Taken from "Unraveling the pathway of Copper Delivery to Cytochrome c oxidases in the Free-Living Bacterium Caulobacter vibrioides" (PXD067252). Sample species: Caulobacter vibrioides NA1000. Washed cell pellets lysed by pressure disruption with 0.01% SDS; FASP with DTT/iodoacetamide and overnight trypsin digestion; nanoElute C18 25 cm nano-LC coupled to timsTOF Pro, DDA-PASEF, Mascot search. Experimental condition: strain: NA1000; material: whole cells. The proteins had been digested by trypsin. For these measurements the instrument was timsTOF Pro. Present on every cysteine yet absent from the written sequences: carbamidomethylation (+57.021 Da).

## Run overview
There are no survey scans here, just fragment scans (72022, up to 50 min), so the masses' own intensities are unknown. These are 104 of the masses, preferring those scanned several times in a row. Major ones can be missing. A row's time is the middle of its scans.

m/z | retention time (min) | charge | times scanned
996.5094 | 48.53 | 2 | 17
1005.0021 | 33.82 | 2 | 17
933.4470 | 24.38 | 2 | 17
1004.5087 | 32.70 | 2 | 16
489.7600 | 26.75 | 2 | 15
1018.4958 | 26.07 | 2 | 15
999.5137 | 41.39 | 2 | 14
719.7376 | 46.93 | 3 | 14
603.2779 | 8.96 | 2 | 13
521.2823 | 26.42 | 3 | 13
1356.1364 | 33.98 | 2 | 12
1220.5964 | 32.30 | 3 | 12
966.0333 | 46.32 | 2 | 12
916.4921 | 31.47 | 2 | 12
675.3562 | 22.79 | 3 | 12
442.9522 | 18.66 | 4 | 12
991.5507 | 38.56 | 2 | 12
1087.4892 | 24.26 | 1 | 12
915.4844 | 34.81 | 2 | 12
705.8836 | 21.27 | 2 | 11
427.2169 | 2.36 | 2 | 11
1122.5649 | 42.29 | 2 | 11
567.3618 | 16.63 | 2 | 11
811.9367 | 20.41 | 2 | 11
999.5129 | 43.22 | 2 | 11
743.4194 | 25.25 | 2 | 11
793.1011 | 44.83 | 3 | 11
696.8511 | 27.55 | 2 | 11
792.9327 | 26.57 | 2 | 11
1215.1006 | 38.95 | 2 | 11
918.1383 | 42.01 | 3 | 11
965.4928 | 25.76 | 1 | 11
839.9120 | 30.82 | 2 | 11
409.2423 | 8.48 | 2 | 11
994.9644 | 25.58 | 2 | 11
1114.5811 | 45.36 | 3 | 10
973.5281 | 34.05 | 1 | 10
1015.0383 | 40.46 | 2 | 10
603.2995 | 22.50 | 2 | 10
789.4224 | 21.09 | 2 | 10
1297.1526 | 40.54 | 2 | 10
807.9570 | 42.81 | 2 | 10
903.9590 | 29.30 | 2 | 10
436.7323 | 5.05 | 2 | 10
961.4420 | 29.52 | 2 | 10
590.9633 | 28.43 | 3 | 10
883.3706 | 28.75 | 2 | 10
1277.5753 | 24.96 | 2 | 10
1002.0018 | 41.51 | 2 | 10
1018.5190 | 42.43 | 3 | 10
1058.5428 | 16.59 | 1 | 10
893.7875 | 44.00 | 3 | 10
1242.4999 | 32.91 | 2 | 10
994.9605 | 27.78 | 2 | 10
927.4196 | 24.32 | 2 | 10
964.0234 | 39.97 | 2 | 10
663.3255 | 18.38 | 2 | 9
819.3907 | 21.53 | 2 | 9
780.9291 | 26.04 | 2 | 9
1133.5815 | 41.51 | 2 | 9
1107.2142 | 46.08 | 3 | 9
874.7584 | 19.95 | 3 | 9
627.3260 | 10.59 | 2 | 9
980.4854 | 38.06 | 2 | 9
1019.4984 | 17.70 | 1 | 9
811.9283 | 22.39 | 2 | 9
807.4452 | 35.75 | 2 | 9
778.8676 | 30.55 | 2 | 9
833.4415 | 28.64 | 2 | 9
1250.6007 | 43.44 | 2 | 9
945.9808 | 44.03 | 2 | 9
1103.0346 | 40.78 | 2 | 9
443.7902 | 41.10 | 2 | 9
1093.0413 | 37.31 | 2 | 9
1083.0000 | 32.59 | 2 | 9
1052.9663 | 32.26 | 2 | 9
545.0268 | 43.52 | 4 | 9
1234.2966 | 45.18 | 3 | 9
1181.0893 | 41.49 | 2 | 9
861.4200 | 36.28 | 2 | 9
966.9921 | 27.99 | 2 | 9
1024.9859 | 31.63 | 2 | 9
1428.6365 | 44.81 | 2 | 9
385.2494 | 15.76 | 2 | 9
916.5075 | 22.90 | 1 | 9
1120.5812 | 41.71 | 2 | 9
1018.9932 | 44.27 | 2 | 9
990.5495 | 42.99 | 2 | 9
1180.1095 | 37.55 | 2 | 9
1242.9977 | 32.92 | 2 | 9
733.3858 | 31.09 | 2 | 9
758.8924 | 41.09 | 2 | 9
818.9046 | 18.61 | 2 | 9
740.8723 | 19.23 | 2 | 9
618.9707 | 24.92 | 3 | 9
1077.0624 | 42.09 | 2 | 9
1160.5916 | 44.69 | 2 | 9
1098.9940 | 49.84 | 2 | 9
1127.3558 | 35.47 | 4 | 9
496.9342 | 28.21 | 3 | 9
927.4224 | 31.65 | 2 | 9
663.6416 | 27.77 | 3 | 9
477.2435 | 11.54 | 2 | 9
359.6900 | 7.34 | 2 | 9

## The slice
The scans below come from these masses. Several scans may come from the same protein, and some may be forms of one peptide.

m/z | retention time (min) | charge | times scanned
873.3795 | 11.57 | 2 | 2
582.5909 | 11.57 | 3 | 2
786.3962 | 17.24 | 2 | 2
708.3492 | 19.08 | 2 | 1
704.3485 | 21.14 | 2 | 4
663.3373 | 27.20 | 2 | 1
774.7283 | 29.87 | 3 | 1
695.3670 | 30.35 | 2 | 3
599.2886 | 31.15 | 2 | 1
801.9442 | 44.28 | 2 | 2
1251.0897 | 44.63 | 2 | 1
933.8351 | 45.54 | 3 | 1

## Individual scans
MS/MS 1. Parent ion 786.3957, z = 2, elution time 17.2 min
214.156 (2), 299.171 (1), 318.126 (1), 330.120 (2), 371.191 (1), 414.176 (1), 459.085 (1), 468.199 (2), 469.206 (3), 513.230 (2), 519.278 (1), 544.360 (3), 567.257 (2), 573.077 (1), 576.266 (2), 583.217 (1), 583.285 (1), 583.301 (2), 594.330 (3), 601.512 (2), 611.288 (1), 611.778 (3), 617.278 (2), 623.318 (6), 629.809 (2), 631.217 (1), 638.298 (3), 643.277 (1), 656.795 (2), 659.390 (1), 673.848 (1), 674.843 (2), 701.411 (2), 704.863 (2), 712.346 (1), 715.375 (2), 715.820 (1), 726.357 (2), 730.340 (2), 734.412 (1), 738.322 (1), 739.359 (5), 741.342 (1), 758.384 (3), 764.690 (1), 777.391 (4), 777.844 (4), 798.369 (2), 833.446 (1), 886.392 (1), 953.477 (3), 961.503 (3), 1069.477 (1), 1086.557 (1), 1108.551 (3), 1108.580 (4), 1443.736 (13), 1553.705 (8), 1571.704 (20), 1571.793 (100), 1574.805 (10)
Annotation: [(544.360, "y4"), (583.301, "a6"), (611.288, "b6"), (623.318, "y10^2"), (659.390, "y5"), (673.848, "y11^2"), (739.359, "b7"), (777.391, "prec-H2O^2"), (833.446, "y7"), (961.503, "y8"), (1108.580, "y9"), (1443.736, "y12"), (1571.793, "prec")]
Leading candidate: GAPTHFQSSDQIKR, 99%

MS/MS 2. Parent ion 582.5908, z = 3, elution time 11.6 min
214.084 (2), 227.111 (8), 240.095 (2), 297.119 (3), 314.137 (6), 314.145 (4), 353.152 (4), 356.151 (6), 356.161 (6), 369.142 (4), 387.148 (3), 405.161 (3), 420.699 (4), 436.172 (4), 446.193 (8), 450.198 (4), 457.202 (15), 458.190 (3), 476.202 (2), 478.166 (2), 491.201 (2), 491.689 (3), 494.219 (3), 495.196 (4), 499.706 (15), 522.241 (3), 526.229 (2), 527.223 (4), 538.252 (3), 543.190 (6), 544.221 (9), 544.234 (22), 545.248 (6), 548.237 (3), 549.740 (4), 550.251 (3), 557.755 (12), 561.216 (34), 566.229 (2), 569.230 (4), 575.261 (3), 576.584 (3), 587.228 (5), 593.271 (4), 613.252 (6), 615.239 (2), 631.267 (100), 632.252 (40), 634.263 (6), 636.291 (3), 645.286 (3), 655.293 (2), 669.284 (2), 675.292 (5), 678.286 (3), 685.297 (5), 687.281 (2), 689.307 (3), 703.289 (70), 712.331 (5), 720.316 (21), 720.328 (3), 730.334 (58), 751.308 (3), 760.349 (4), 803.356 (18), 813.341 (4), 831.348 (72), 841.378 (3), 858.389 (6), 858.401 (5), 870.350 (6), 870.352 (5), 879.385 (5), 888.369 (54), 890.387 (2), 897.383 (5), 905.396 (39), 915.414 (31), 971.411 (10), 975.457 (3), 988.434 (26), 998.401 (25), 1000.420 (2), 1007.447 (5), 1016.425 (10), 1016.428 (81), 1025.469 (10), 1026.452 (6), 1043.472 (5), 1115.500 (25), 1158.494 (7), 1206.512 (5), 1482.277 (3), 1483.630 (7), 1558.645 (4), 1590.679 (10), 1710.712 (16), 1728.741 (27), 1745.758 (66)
Annotation: [(227.111, "y2"), (314.145, "int. QGQ"), (356.161, "y3"), (405.161, "int. SSTE"), (420.699, "y8-H2O^2"), (436.172, "b9-NH3^2"), (446.193, "b4"), (457.202, "y4"), (499.706, "b10-H2O^2"), (522.241, "y10^2"), (526.229, "y5-H2O"), (544.234, "y5"), (549.740, "b11-NH3^2"), (557.755, "y11^2"), (561.216, "b5"), (576.584, "prec-H2O^3"), (593.271, "y12^2"), (613.252, "y6-H2O"), (631.267, "y6"), (632.252, "b6"), (645.286, "b13^2"), (675.292, "a7"), (703.289, "b7"), (712.331, "y7-H2O"), (730.334, "y7"), (803.356, "a8"), (813.341, "b8-H2O"), (831.348, "b8"), (841.378, "y8-NH3"), (858.401, "y8"), (870.352, "b9-H2O"), (888.369, "b9"), (915.414, "y9"), (988.434, "a10"), (998.401, "b10-H2O"), (1016.428, "b10"), (1025.469, "y10-H2O"), (1026.452, "y10-NH3"), (1043.472, "y10"), (1115.500, "b11"), (1590.679, "b16"), (1745.758, "prec")]
Leading candidate: HNGHDAAQGQVSSTEAH, 99%

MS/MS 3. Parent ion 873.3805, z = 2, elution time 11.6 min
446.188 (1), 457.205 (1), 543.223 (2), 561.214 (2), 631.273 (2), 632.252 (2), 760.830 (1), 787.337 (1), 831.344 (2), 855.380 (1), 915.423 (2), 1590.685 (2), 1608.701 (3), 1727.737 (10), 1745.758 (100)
The same neutral mass as scan 2, in a different charge state and at about the same time. Shared peaks include scan 2's b4, b5, b6, b8, b16, y4, y6 and y9.
Annotation: [(446.188, "b4"), (457.205, "y4"), (561.214, "b5"), (631.273, "y6"), (632.252, "b6"), (787.337, "b16-NH3^2"), (831.344, "b8"), (915.423, "y9"), (1590.685, "b16"), (1608.701, "y16"), (1745.758, "prec")]
Leading candidate: HNGHDAAQGQVSSTEAH, 90%

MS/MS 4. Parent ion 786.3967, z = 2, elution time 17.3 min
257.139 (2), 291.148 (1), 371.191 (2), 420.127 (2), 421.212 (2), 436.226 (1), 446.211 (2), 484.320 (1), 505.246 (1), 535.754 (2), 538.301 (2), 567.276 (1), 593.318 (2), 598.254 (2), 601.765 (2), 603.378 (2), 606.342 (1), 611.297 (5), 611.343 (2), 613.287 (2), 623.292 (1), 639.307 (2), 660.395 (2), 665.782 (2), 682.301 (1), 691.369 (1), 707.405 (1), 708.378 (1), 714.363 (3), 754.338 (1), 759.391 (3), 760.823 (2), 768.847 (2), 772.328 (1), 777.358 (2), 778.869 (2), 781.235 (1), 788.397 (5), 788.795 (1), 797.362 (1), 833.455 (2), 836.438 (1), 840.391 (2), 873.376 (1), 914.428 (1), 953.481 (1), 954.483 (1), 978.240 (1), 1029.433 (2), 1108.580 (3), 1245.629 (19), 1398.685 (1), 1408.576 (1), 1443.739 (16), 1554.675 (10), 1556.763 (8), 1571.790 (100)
Same precursor as scan 1 and at about the same time. Recurring here: that scan's b6, y7, y9 and y12.
Annotation: [(611.297, "b6"), (833.455, "y7"), (1108.580, "y9"), (1245.629, "y10"), (1443.739, "y12"), (1571.790, "prec")]
Leading candidate: GAPTHFQSSDQIKR, 90%

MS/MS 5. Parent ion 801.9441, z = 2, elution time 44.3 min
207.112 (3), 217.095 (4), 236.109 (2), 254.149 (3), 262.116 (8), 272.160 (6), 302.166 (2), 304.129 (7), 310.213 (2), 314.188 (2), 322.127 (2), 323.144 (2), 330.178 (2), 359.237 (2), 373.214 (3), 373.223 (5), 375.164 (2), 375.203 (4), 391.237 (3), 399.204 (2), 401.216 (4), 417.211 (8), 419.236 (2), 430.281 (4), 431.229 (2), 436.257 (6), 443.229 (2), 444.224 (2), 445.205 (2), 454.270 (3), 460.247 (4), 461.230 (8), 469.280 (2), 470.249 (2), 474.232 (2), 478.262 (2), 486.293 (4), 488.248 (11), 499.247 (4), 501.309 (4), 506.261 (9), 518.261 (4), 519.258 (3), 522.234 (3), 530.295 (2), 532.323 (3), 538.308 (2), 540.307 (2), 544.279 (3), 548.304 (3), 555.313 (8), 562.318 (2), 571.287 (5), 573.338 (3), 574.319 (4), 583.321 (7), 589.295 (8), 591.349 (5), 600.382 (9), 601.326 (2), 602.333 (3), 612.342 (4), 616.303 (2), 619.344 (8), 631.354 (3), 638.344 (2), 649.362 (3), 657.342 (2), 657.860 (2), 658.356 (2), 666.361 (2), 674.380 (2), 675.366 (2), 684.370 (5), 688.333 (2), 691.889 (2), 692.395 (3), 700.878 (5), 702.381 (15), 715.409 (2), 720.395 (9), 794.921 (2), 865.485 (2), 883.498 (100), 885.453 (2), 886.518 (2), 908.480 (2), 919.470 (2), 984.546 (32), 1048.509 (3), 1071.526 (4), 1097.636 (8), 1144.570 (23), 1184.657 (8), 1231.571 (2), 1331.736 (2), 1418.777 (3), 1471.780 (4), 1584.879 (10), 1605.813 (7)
Annotation: [(254.149, "b3-H2O"), (272.160, "b3"), (359.237, "y3"), (391.237, "a4"), (401.216, "b4-H2O"), (419.236, "b4"), (430.281, "y4"), (488.248, "b5-H2O"), (501.309, "y5"), (506.261, "b5"), (540.307, "y11-H2O^2"), (591.349, "a6"), (600.382, "y6"), (601.326, "b6-H2O"), (619.344, "b6"), (657.860, "y13-NH3^2"), (658.356, "y13-NH3^2+i"), (666.361, "y13^2"), (692.395, "a7"), (700.878, "y14-H2O^2"), (702.381, "b7-H2O"), (715.409, "y7"), (720.395, "b7"), (865.485, "y9-H2O"), (883.498, "y9"), (984.546, "y10"), (1097.636, "y11"), (1184.657, "y12"), (1331.736, "y13"), (1418.777, "y14"), (1471.780, "y15-H2O")]
Leading candidate: LASFSLTPADVAAAIR, 99%

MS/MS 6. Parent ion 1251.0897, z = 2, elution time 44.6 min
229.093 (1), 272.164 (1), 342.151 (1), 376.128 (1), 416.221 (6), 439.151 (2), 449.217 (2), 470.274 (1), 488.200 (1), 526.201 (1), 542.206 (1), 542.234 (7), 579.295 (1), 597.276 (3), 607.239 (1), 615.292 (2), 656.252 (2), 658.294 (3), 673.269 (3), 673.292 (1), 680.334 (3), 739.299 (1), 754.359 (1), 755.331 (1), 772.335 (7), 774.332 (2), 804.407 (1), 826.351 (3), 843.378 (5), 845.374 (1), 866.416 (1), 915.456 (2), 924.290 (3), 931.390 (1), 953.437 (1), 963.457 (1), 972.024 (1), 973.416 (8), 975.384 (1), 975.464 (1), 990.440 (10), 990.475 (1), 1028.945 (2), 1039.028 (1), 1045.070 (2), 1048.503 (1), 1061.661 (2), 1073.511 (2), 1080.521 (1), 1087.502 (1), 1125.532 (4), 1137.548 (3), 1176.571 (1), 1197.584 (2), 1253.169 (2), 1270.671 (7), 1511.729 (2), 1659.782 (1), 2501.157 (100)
Annotation: [(229.093, "b2"), (416.221, "y4"), (542.234, "b5"), (579.295, "y5"), (656.252, "b6-NH3"), (673.269, "b6"), (680.334, "y6"), (772.335, "b7"), (826.351, "b8-NH3"), (843.378, "b8"), (866.416, "y7"), (953.437, "y8"), (973.416, "b9-NH3"), (990.440, "b9"), (1087.502, "b10"), (1125.532, "y10"), (1511.729, "y14"), (2501.157, "prec")]
Leading candidate: NNQGQMVAFPAFATASWTYGSPR, 99%

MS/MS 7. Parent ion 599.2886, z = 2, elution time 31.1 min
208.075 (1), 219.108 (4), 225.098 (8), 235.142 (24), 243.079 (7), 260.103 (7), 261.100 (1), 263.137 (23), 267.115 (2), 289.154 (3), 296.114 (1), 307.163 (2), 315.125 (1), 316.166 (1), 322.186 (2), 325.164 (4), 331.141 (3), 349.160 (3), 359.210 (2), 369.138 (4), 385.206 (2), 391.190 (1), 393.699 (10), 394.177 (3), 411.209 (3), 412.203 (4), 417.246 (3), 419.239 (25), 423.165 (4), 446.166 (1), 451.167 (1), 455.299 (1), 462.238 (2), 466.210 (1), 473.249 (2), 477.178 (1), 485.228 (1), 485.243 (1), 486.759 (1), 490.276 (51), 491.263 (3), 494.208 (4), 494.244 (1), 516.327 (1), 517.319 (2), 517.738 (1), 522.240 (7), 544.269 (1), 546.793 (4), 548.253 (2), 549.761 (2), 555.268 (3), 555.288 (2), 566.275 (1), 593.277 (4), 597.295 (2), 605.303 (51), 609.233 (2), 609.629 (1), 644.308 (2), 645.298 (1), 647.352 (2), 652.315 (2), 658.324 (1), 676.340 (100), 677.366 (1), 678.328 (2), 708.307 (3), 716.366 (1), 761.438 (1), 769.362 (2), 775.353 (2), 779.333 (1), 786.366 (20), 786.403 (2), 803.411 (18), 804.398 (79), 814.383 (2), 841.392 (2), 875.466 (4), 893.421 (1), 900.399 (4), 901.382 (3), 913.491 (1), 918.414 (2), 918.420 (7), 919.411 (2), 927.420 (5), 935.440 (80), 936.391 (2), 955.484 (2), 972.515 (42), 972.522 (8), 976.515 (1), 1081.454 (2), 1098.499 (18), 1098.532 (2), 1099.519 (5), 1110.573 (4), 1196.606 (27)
Annotation: [(235.142, "a2"), (263.137, "b2"), (316.166, "int. APF"), (322.186, "y2"), (331.141, "int. MQA"), (393.699, "y7-H2O^2"), (394.177, "b3"), (419.239, "y3"), (423.165, "int. YMQ"), (446.166, "int. MQAD"), (473.249, "y4-NH3"), (490.276, "y4"), (494.208, "int. YMQA"), (494.244, "a4"), (522.240, "b4"), (549.761, "y9^2"), (593.277, "b5"), (605.303, "y5"), (658.324, "y6-H2O"), (676.340, "y6"), (708.307, "b6"), (779.333, "b7"), (786.403, "y7-H2O"), (804.398, "y7"), (918.414, "y8-NH3"), (919.411, "y8-NH3+i"), (935.440, "y8"), (1098.499, "y9")]
Leading candidate: VYMQADAPFR, 99%

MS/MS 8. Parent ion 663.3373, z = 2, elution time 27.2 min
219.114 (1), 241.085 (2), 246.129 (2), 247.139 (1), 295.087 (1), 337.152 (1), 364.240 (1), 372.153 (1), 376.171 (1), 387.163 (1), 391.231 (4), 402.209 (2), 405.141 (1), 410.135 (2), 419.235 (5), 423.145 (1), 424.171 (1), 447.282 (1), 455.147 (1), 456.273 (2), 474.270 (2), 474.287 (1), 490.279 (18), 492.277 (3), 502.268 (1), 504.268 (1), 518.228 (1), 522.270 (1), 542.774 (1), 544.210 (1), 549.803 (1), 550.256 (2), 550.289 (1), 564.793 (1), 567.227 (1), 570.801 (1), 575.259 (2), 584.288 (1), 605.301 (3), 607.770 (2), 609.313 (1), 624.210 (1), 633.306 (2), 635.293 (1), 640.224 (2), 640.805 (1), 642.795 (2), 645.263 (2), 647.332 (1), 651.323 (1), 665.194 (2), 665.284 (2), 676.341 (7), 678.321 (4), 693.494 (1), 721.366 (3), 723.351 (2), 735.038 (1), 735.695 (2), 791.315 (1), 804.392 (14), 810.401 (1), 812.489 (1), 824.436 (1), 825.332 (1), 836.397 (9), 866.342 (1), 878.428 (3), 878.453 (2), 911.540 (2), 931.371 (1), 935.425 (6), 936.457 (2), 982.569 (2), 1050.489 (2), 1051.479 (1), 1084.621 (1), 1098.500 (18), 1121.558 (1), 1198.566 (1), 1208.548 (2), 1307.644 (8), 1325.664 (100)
Relative to scan 7, this peptide measures about 128.10 Da heavier. The peaks in common include that scan's y3, y4, y5, y6, y7, y8 and y9. Moved by the same mass: that scan's b2 to 391.231 (b3 here), b3 to 522.270 (b4 here), b5 to 721.366 (b6 here), b6 to 836.397 (b7 here).
Annotation: [(391.231, "b3"), (402.209, "y3-NH3"), (419.235, "y3"), (490.279, "y4"), (504.268, "b4-H2O"), (522.270, "b4"), (605.301, "y5"), (633.306, "b5-NH3"), (676.341, "y6"), (721.366, "b6"), (804.392, "y7"), (836.397, "b7"), (935.425, "y8"), (1098.500, "y9"), (1325.664, "prec")]
Leading candidate: KVYMQADAPFR, 99%

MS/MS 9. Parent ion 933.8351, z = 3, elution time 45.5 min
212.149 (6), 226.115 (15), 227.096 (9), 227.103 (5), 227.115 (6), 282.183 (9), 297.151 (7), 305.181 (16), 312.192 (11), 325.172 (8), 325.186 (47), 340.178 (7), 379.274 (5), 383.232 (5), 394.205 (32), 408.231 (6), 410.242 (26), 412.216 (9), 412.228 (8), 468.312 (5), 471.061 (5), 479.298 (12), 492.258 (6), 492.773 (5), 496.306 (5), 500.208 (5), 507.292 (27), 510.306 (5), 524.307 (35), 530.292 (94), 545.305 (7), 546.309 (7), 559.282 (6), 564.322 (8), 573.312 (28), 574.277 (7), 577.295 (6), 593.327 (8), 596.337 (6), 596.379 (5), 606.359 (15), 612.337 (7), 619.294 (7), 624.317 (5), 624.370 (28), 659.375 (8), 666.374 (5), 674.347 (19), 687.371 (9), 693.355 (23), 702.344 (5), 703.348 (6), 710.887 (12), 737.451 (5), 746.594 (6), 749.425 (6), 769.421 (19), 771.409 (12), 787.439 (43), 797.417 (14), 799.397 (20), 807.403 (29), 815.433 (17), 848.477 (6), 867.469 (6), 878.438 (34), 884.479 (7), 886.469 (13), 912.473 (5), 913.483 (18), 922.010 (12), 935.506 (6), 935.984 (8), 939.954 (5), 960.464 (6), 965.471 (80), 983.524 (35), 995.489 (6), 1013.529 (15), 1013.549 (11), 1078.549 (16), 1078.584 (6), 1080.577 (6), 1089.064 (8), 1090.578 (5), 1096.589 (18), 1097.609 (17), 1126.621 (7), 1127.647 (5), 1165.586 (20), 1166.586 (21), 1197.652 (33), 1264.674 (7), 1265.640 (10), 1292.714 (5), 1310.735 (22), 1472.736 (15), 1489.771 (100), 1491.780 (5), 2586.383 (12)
Annotation: [(227.103, "int. PE"), (282.183, "int. PIA"), (305.181, "y3"), (312.192, "b3"), (325.186, "int. PQV"), (410.242, "int. PIAQ"), (412.216, "int. PQVS"), (496.306, "b5"), (524.307, "int. PEIAL"), (530.292, "y6"), (596.379, "a6"), (606.359, "b6-H2O"), (612.337, "int. PQVSIS"), (624.317, "y13-NH3^2"), (624.370, "b6"), (693.355, "y7"), (769.421, "b7-H2O"), (787.439, "b7"), (807.403, "y8"), (867.469, "b8-NH3"), (878.438, "y9"), (884.479, "b8"), (965.471, "y10"), (1013.529, "b9"), (1078.549, "y11"), (1126.621, "b10"), (1165.586, "y12"), (1166.586, "y12+i"), (1197.652, "b11"), (1264.674, "y13"), (1292.714, "b12-H2O"), (1310.735, "b12"), (1472.736, "y15-NH3"), (1489.771, "y15")]
Leading candidate: TLPIAQYPEIALPQVSISANYPGASAK, 99%

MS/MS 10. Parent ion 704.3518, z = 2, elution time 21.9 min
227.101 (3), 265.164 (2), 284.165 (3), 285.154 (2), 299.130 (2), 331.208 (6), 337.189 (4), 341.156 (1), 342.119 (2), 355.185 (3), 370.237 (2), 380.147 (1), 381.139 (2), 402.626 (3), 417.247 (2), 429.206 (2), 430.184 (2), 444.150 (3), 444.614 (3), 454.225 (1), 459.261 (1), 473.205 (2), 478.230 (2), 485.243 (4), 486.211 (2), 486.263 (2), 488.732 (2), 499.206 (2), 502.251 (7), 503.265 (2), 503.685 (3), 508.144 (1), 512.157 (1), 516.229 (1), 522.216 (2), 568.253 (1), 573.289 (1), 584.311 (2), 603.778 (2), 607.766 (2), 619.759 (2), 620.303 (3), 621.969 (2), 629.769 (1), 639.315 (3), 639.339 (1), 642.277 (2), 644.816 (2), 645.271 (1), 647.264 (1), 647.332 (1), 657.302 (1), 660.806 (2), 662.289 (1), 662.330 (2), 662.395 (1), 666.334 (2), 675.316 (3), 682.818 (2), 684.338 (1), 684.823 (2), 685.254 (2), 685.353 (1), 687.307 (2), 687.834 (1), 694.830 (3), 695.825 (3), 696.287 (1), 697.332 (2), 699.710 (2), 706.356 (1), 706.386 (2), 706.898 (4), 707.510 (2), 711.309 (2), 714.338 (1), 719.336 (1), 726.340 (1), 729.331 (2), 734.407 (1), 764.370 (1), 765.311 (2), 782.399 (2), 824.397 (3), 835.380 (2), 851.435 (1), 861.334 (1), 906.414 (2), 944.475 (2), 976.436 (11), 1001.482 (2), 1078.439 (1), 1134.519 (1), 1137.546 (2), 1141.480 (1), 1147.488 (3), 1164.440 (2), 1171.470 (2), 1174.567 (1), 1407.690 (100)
Annotation: [(331.208, "y3"), (429.206, "y4-NH3"), (485.243, "b4"), (584.311, "b5"), (647.332, "y11^2"), (695.825, "prec-NH3^2"), (824.397, "y7"), (906.414, "y8-NH3"), (1137.546, "y10"), (1407.690, "prec")]
Leading candidate: NRVDVNTYDVGR, 90%

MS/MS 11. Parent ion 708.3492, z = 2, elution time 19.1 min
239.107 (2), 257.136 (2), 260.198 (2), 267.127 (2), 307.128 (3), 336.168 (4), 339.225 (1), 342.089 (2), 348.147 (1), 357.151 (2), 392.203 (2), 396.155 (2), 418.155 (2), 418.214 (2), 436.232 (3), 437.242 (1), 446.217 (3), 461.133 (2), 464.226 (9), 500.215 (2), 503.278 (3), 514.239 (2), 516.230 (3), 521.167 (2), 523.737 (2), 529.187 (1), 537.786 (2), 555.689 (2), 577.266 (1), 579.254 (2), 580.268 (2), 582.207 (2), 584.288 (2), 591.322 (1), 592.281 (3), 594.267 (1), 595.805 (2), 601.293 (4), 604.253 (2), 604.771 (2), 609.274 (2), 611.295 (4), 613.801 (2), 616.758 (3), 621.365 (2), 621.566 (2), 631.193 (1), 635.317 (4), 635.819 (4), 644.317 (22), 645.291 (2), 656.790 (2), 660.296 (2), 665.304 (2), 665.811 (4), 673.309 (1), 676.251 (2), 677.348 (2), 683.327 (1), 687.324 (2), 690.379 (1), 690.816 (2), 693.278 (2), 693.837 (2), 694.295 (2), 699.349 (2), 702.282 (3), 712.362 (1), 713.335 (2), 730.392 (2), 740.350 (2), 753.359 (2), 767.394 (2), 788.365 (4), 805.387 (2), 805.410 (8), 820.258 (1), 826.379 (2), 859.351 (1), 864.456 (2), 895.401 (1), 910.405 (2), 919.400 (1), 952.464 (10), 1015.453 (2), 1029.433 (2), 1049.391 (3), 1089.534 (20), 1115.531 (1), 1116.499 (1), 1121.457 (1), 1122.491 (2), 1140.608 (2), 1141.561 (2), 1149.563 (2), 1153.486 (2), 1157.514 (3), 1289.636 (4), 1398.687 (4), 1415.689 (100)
Relative to scan 1, this peptide measures about 156.09 Da lighter. Shared peaks include scan 1's b6. Moved by the same mass, divided by the ion's charge: scan 1's y7 to 677.348 (y6 here), y8 to 805.410 (y7 here), y11^2 to 595.805 (y10^2 here).
Annotation: [(260.198, "y2"), (336.168, "int. PTH"), (418.155, "int. QSSD"), (436.232, "a5"), (446.217, "b5-H2O"), (464.226, "b5"), (503.278, "y4"), (514.239, "int. THFQ"), (595.805, "y10^2"), (611.295, "b6"), (635.317, "y11-H2O^2"), (635.819, "y11-NH3^2"), (644.317, "y11^2"), (677.348, "y6"), (699.349, "prec-H2O^2"), (788.365, "y7-NH3"), (805.410, "y7"), (826.379, "b8"), (895.401, "b9-H2O"), (952.464, "y8"), (1089.534, "y9"), (1415.689, "prec")]
Leading candidate: GAPTHFQSSDQIK, 99%

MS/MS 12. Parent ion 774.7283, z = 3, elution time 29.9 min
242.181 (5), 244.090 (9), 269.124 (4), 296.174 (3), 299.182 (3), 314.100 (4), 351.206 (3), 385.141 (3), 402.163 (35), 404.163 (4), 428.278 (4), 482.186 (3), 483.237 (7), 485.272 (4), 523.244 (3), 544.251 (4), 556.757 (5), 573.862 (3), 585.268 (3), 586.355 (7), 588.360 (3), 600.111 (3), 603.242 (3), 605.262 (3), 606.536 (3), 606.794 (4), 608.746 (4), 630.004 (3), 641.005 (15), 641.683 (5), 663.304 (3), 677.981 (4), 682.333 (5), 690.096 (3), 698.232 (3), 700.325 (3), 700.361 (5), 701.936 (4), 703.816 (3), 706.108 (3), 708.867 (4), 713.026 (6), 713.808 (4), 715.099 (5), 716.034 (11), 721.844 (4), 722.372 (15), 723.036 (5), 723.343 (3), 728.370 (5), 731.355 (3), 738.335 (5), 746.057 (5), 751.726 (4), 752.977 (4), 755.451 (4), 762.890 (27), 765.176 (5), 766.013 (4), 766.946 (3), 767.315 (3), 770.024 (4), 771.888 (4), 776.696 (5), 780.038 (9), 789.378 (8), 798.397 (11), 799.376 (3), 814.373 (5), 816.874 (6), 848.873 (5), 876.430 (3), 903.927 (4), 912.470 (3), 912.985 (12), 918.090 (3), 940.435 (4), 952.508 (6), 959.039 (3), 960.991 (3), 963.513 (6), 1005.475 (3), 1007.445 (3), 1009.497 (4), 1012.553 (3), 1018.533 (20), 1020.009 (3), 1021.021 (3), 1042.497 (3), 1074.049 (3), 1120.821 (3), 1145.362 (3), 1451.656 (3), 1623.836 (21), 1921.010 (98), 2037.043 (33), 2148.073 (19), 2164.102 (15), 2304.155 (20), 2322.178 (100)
Annotation: [(269.124, "b3-H2O"), (385.141, "b4-NH3"), (402.163, "b4"), (482.186, "b5-NH3"), (586.355, "y5"), (606.794, "y11^2"), (762.890, "y14^2"), (798.397, "b8"), (799.376, "y7-NH3"), (912.470, "y17^2"), (952.508, "y18-NH3^2"), (960.991, "y18^2"), (1018.533, "y19^2"), (1074.049, "y20-NH3^2"), (1623.836, "y15"), (1921.010, "y18"), (2164.102, "y20"), (2322.178, "prec")]
Leading candidate: ASQDPSLVGVRPNGQDDTPQLK, 90%

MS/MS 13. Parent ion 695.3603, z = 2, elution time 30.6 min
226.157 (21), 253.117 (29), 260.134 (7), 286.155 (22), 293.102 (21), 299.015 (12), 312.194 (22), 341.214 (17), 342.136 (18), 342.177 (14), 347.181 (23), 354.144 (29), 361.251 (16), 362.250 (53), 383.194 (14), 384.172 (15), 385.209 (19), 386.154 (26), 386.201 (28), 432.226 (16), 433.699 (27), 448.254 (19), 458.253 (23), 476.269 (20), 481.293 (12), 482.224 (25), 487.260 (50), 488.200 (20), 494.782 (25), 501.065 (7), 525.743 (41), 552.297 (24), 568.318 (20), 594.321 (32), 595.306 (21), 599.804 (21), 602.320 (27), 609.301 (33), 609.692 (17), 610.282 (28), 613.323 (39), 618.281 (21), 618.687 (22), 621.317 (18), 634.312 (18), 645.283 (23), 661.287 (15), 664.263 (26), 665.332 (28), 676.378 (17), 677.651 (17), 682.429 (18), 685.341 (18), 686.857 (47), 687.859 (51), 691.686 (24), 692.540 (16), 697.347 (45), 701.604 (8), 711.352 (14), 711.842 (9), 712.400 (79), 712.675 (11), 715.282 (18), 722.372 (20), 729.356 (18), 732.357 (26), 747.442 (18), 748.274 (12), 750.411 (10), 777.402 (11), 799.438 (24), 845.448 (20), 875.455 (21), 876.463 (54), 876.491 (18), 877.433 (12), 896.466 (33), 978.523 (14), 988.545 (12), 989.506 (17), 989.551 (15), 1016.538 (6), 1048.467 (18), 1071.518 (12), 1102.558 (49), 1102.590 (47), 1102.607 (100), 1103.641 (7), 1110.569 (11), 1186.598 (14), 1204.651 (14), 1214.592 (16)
Annotation: [(361.251, "y3"), (384.172, "b3-H2O"), (458.253, "y4-H2O"), (476.269, "y4"), (494.782, "y8^2"), (602.320, "y10^2"), (613.323, "y5"), (661.287, "b5-NH3"), (686.857, "prec-NH3^2"), (712.400, "y6"), (777.402, "b6"), (875.455, "y7"), (988.545, "y8"), (1102.590, "y9"), (1186.598, "y10-NH3")]
Leading candidate: WTNLYVHDTIK, 99%

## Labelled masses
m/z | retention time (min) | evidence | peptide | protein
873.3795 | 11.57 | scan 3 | HNGHDAAQGQVSSTEAH | acrB2
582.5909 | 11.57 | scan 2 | HNGHDAAQGQVSSTEAH | acrB2
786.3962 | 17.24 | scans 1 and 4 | GAPTHFQSSDQIKR | Glutathione-dependent formaldehyde-activating enzyme (A0A0H3CE42)
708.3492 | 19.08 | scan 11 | GAPTHFQSSDQIK | Glutathione-dependent formaldehyde-activating enzyme (A0A0H3CE42)
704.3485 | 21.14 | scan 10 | NRVDVNTYDVGR | TonB-dependent receptor (A0A0H3C649)
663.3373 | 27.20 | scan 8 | KVYMQADAPFR | acrB2
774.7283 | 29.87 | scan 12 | ASQDPSLVGVRPNGQDDTPQLK | acrB2
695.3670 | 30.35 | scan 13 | WTNLYVHDTIK | TonB-dependent receptor (A0A0H3C649)
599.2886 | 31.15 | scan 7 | VYMQADAPFR | acrB2
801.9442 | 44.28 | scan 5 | LASFSLTPADVAAAIR | acrB2
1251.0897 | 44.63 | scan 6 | NNQGQMVAFPAFATASWTYGSPR | acrB2
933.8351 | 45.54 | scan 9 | TLPIAQYPEIALPQVSISANYPGASAK | acrB2

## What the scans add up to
- Scans 1, 4 and 11: 2 peptides of Glutathione-dependent formaldehyde-activating enzyme (CCNA_03797, A0A0H3CE42). These scans cover residues 55-68 of its 143 residues.
- Scans 2, 3, 5, 6, 7, 8, 9 and 12: 7 peptides of Efflux pump membrane transporter (acrB2, A0A0H3C4R5). These scans cover residues 30-56, 194-209, 706-727, 769-779, 792-814 and 1035-1051 of its 1051 residues.
- Scans 10 and 13: 2 peptides of TonB-dependent receptor (CCNA_00170, A0A0H3C649). These scans cover residues 349-359 and 867-878 of its 888 residues.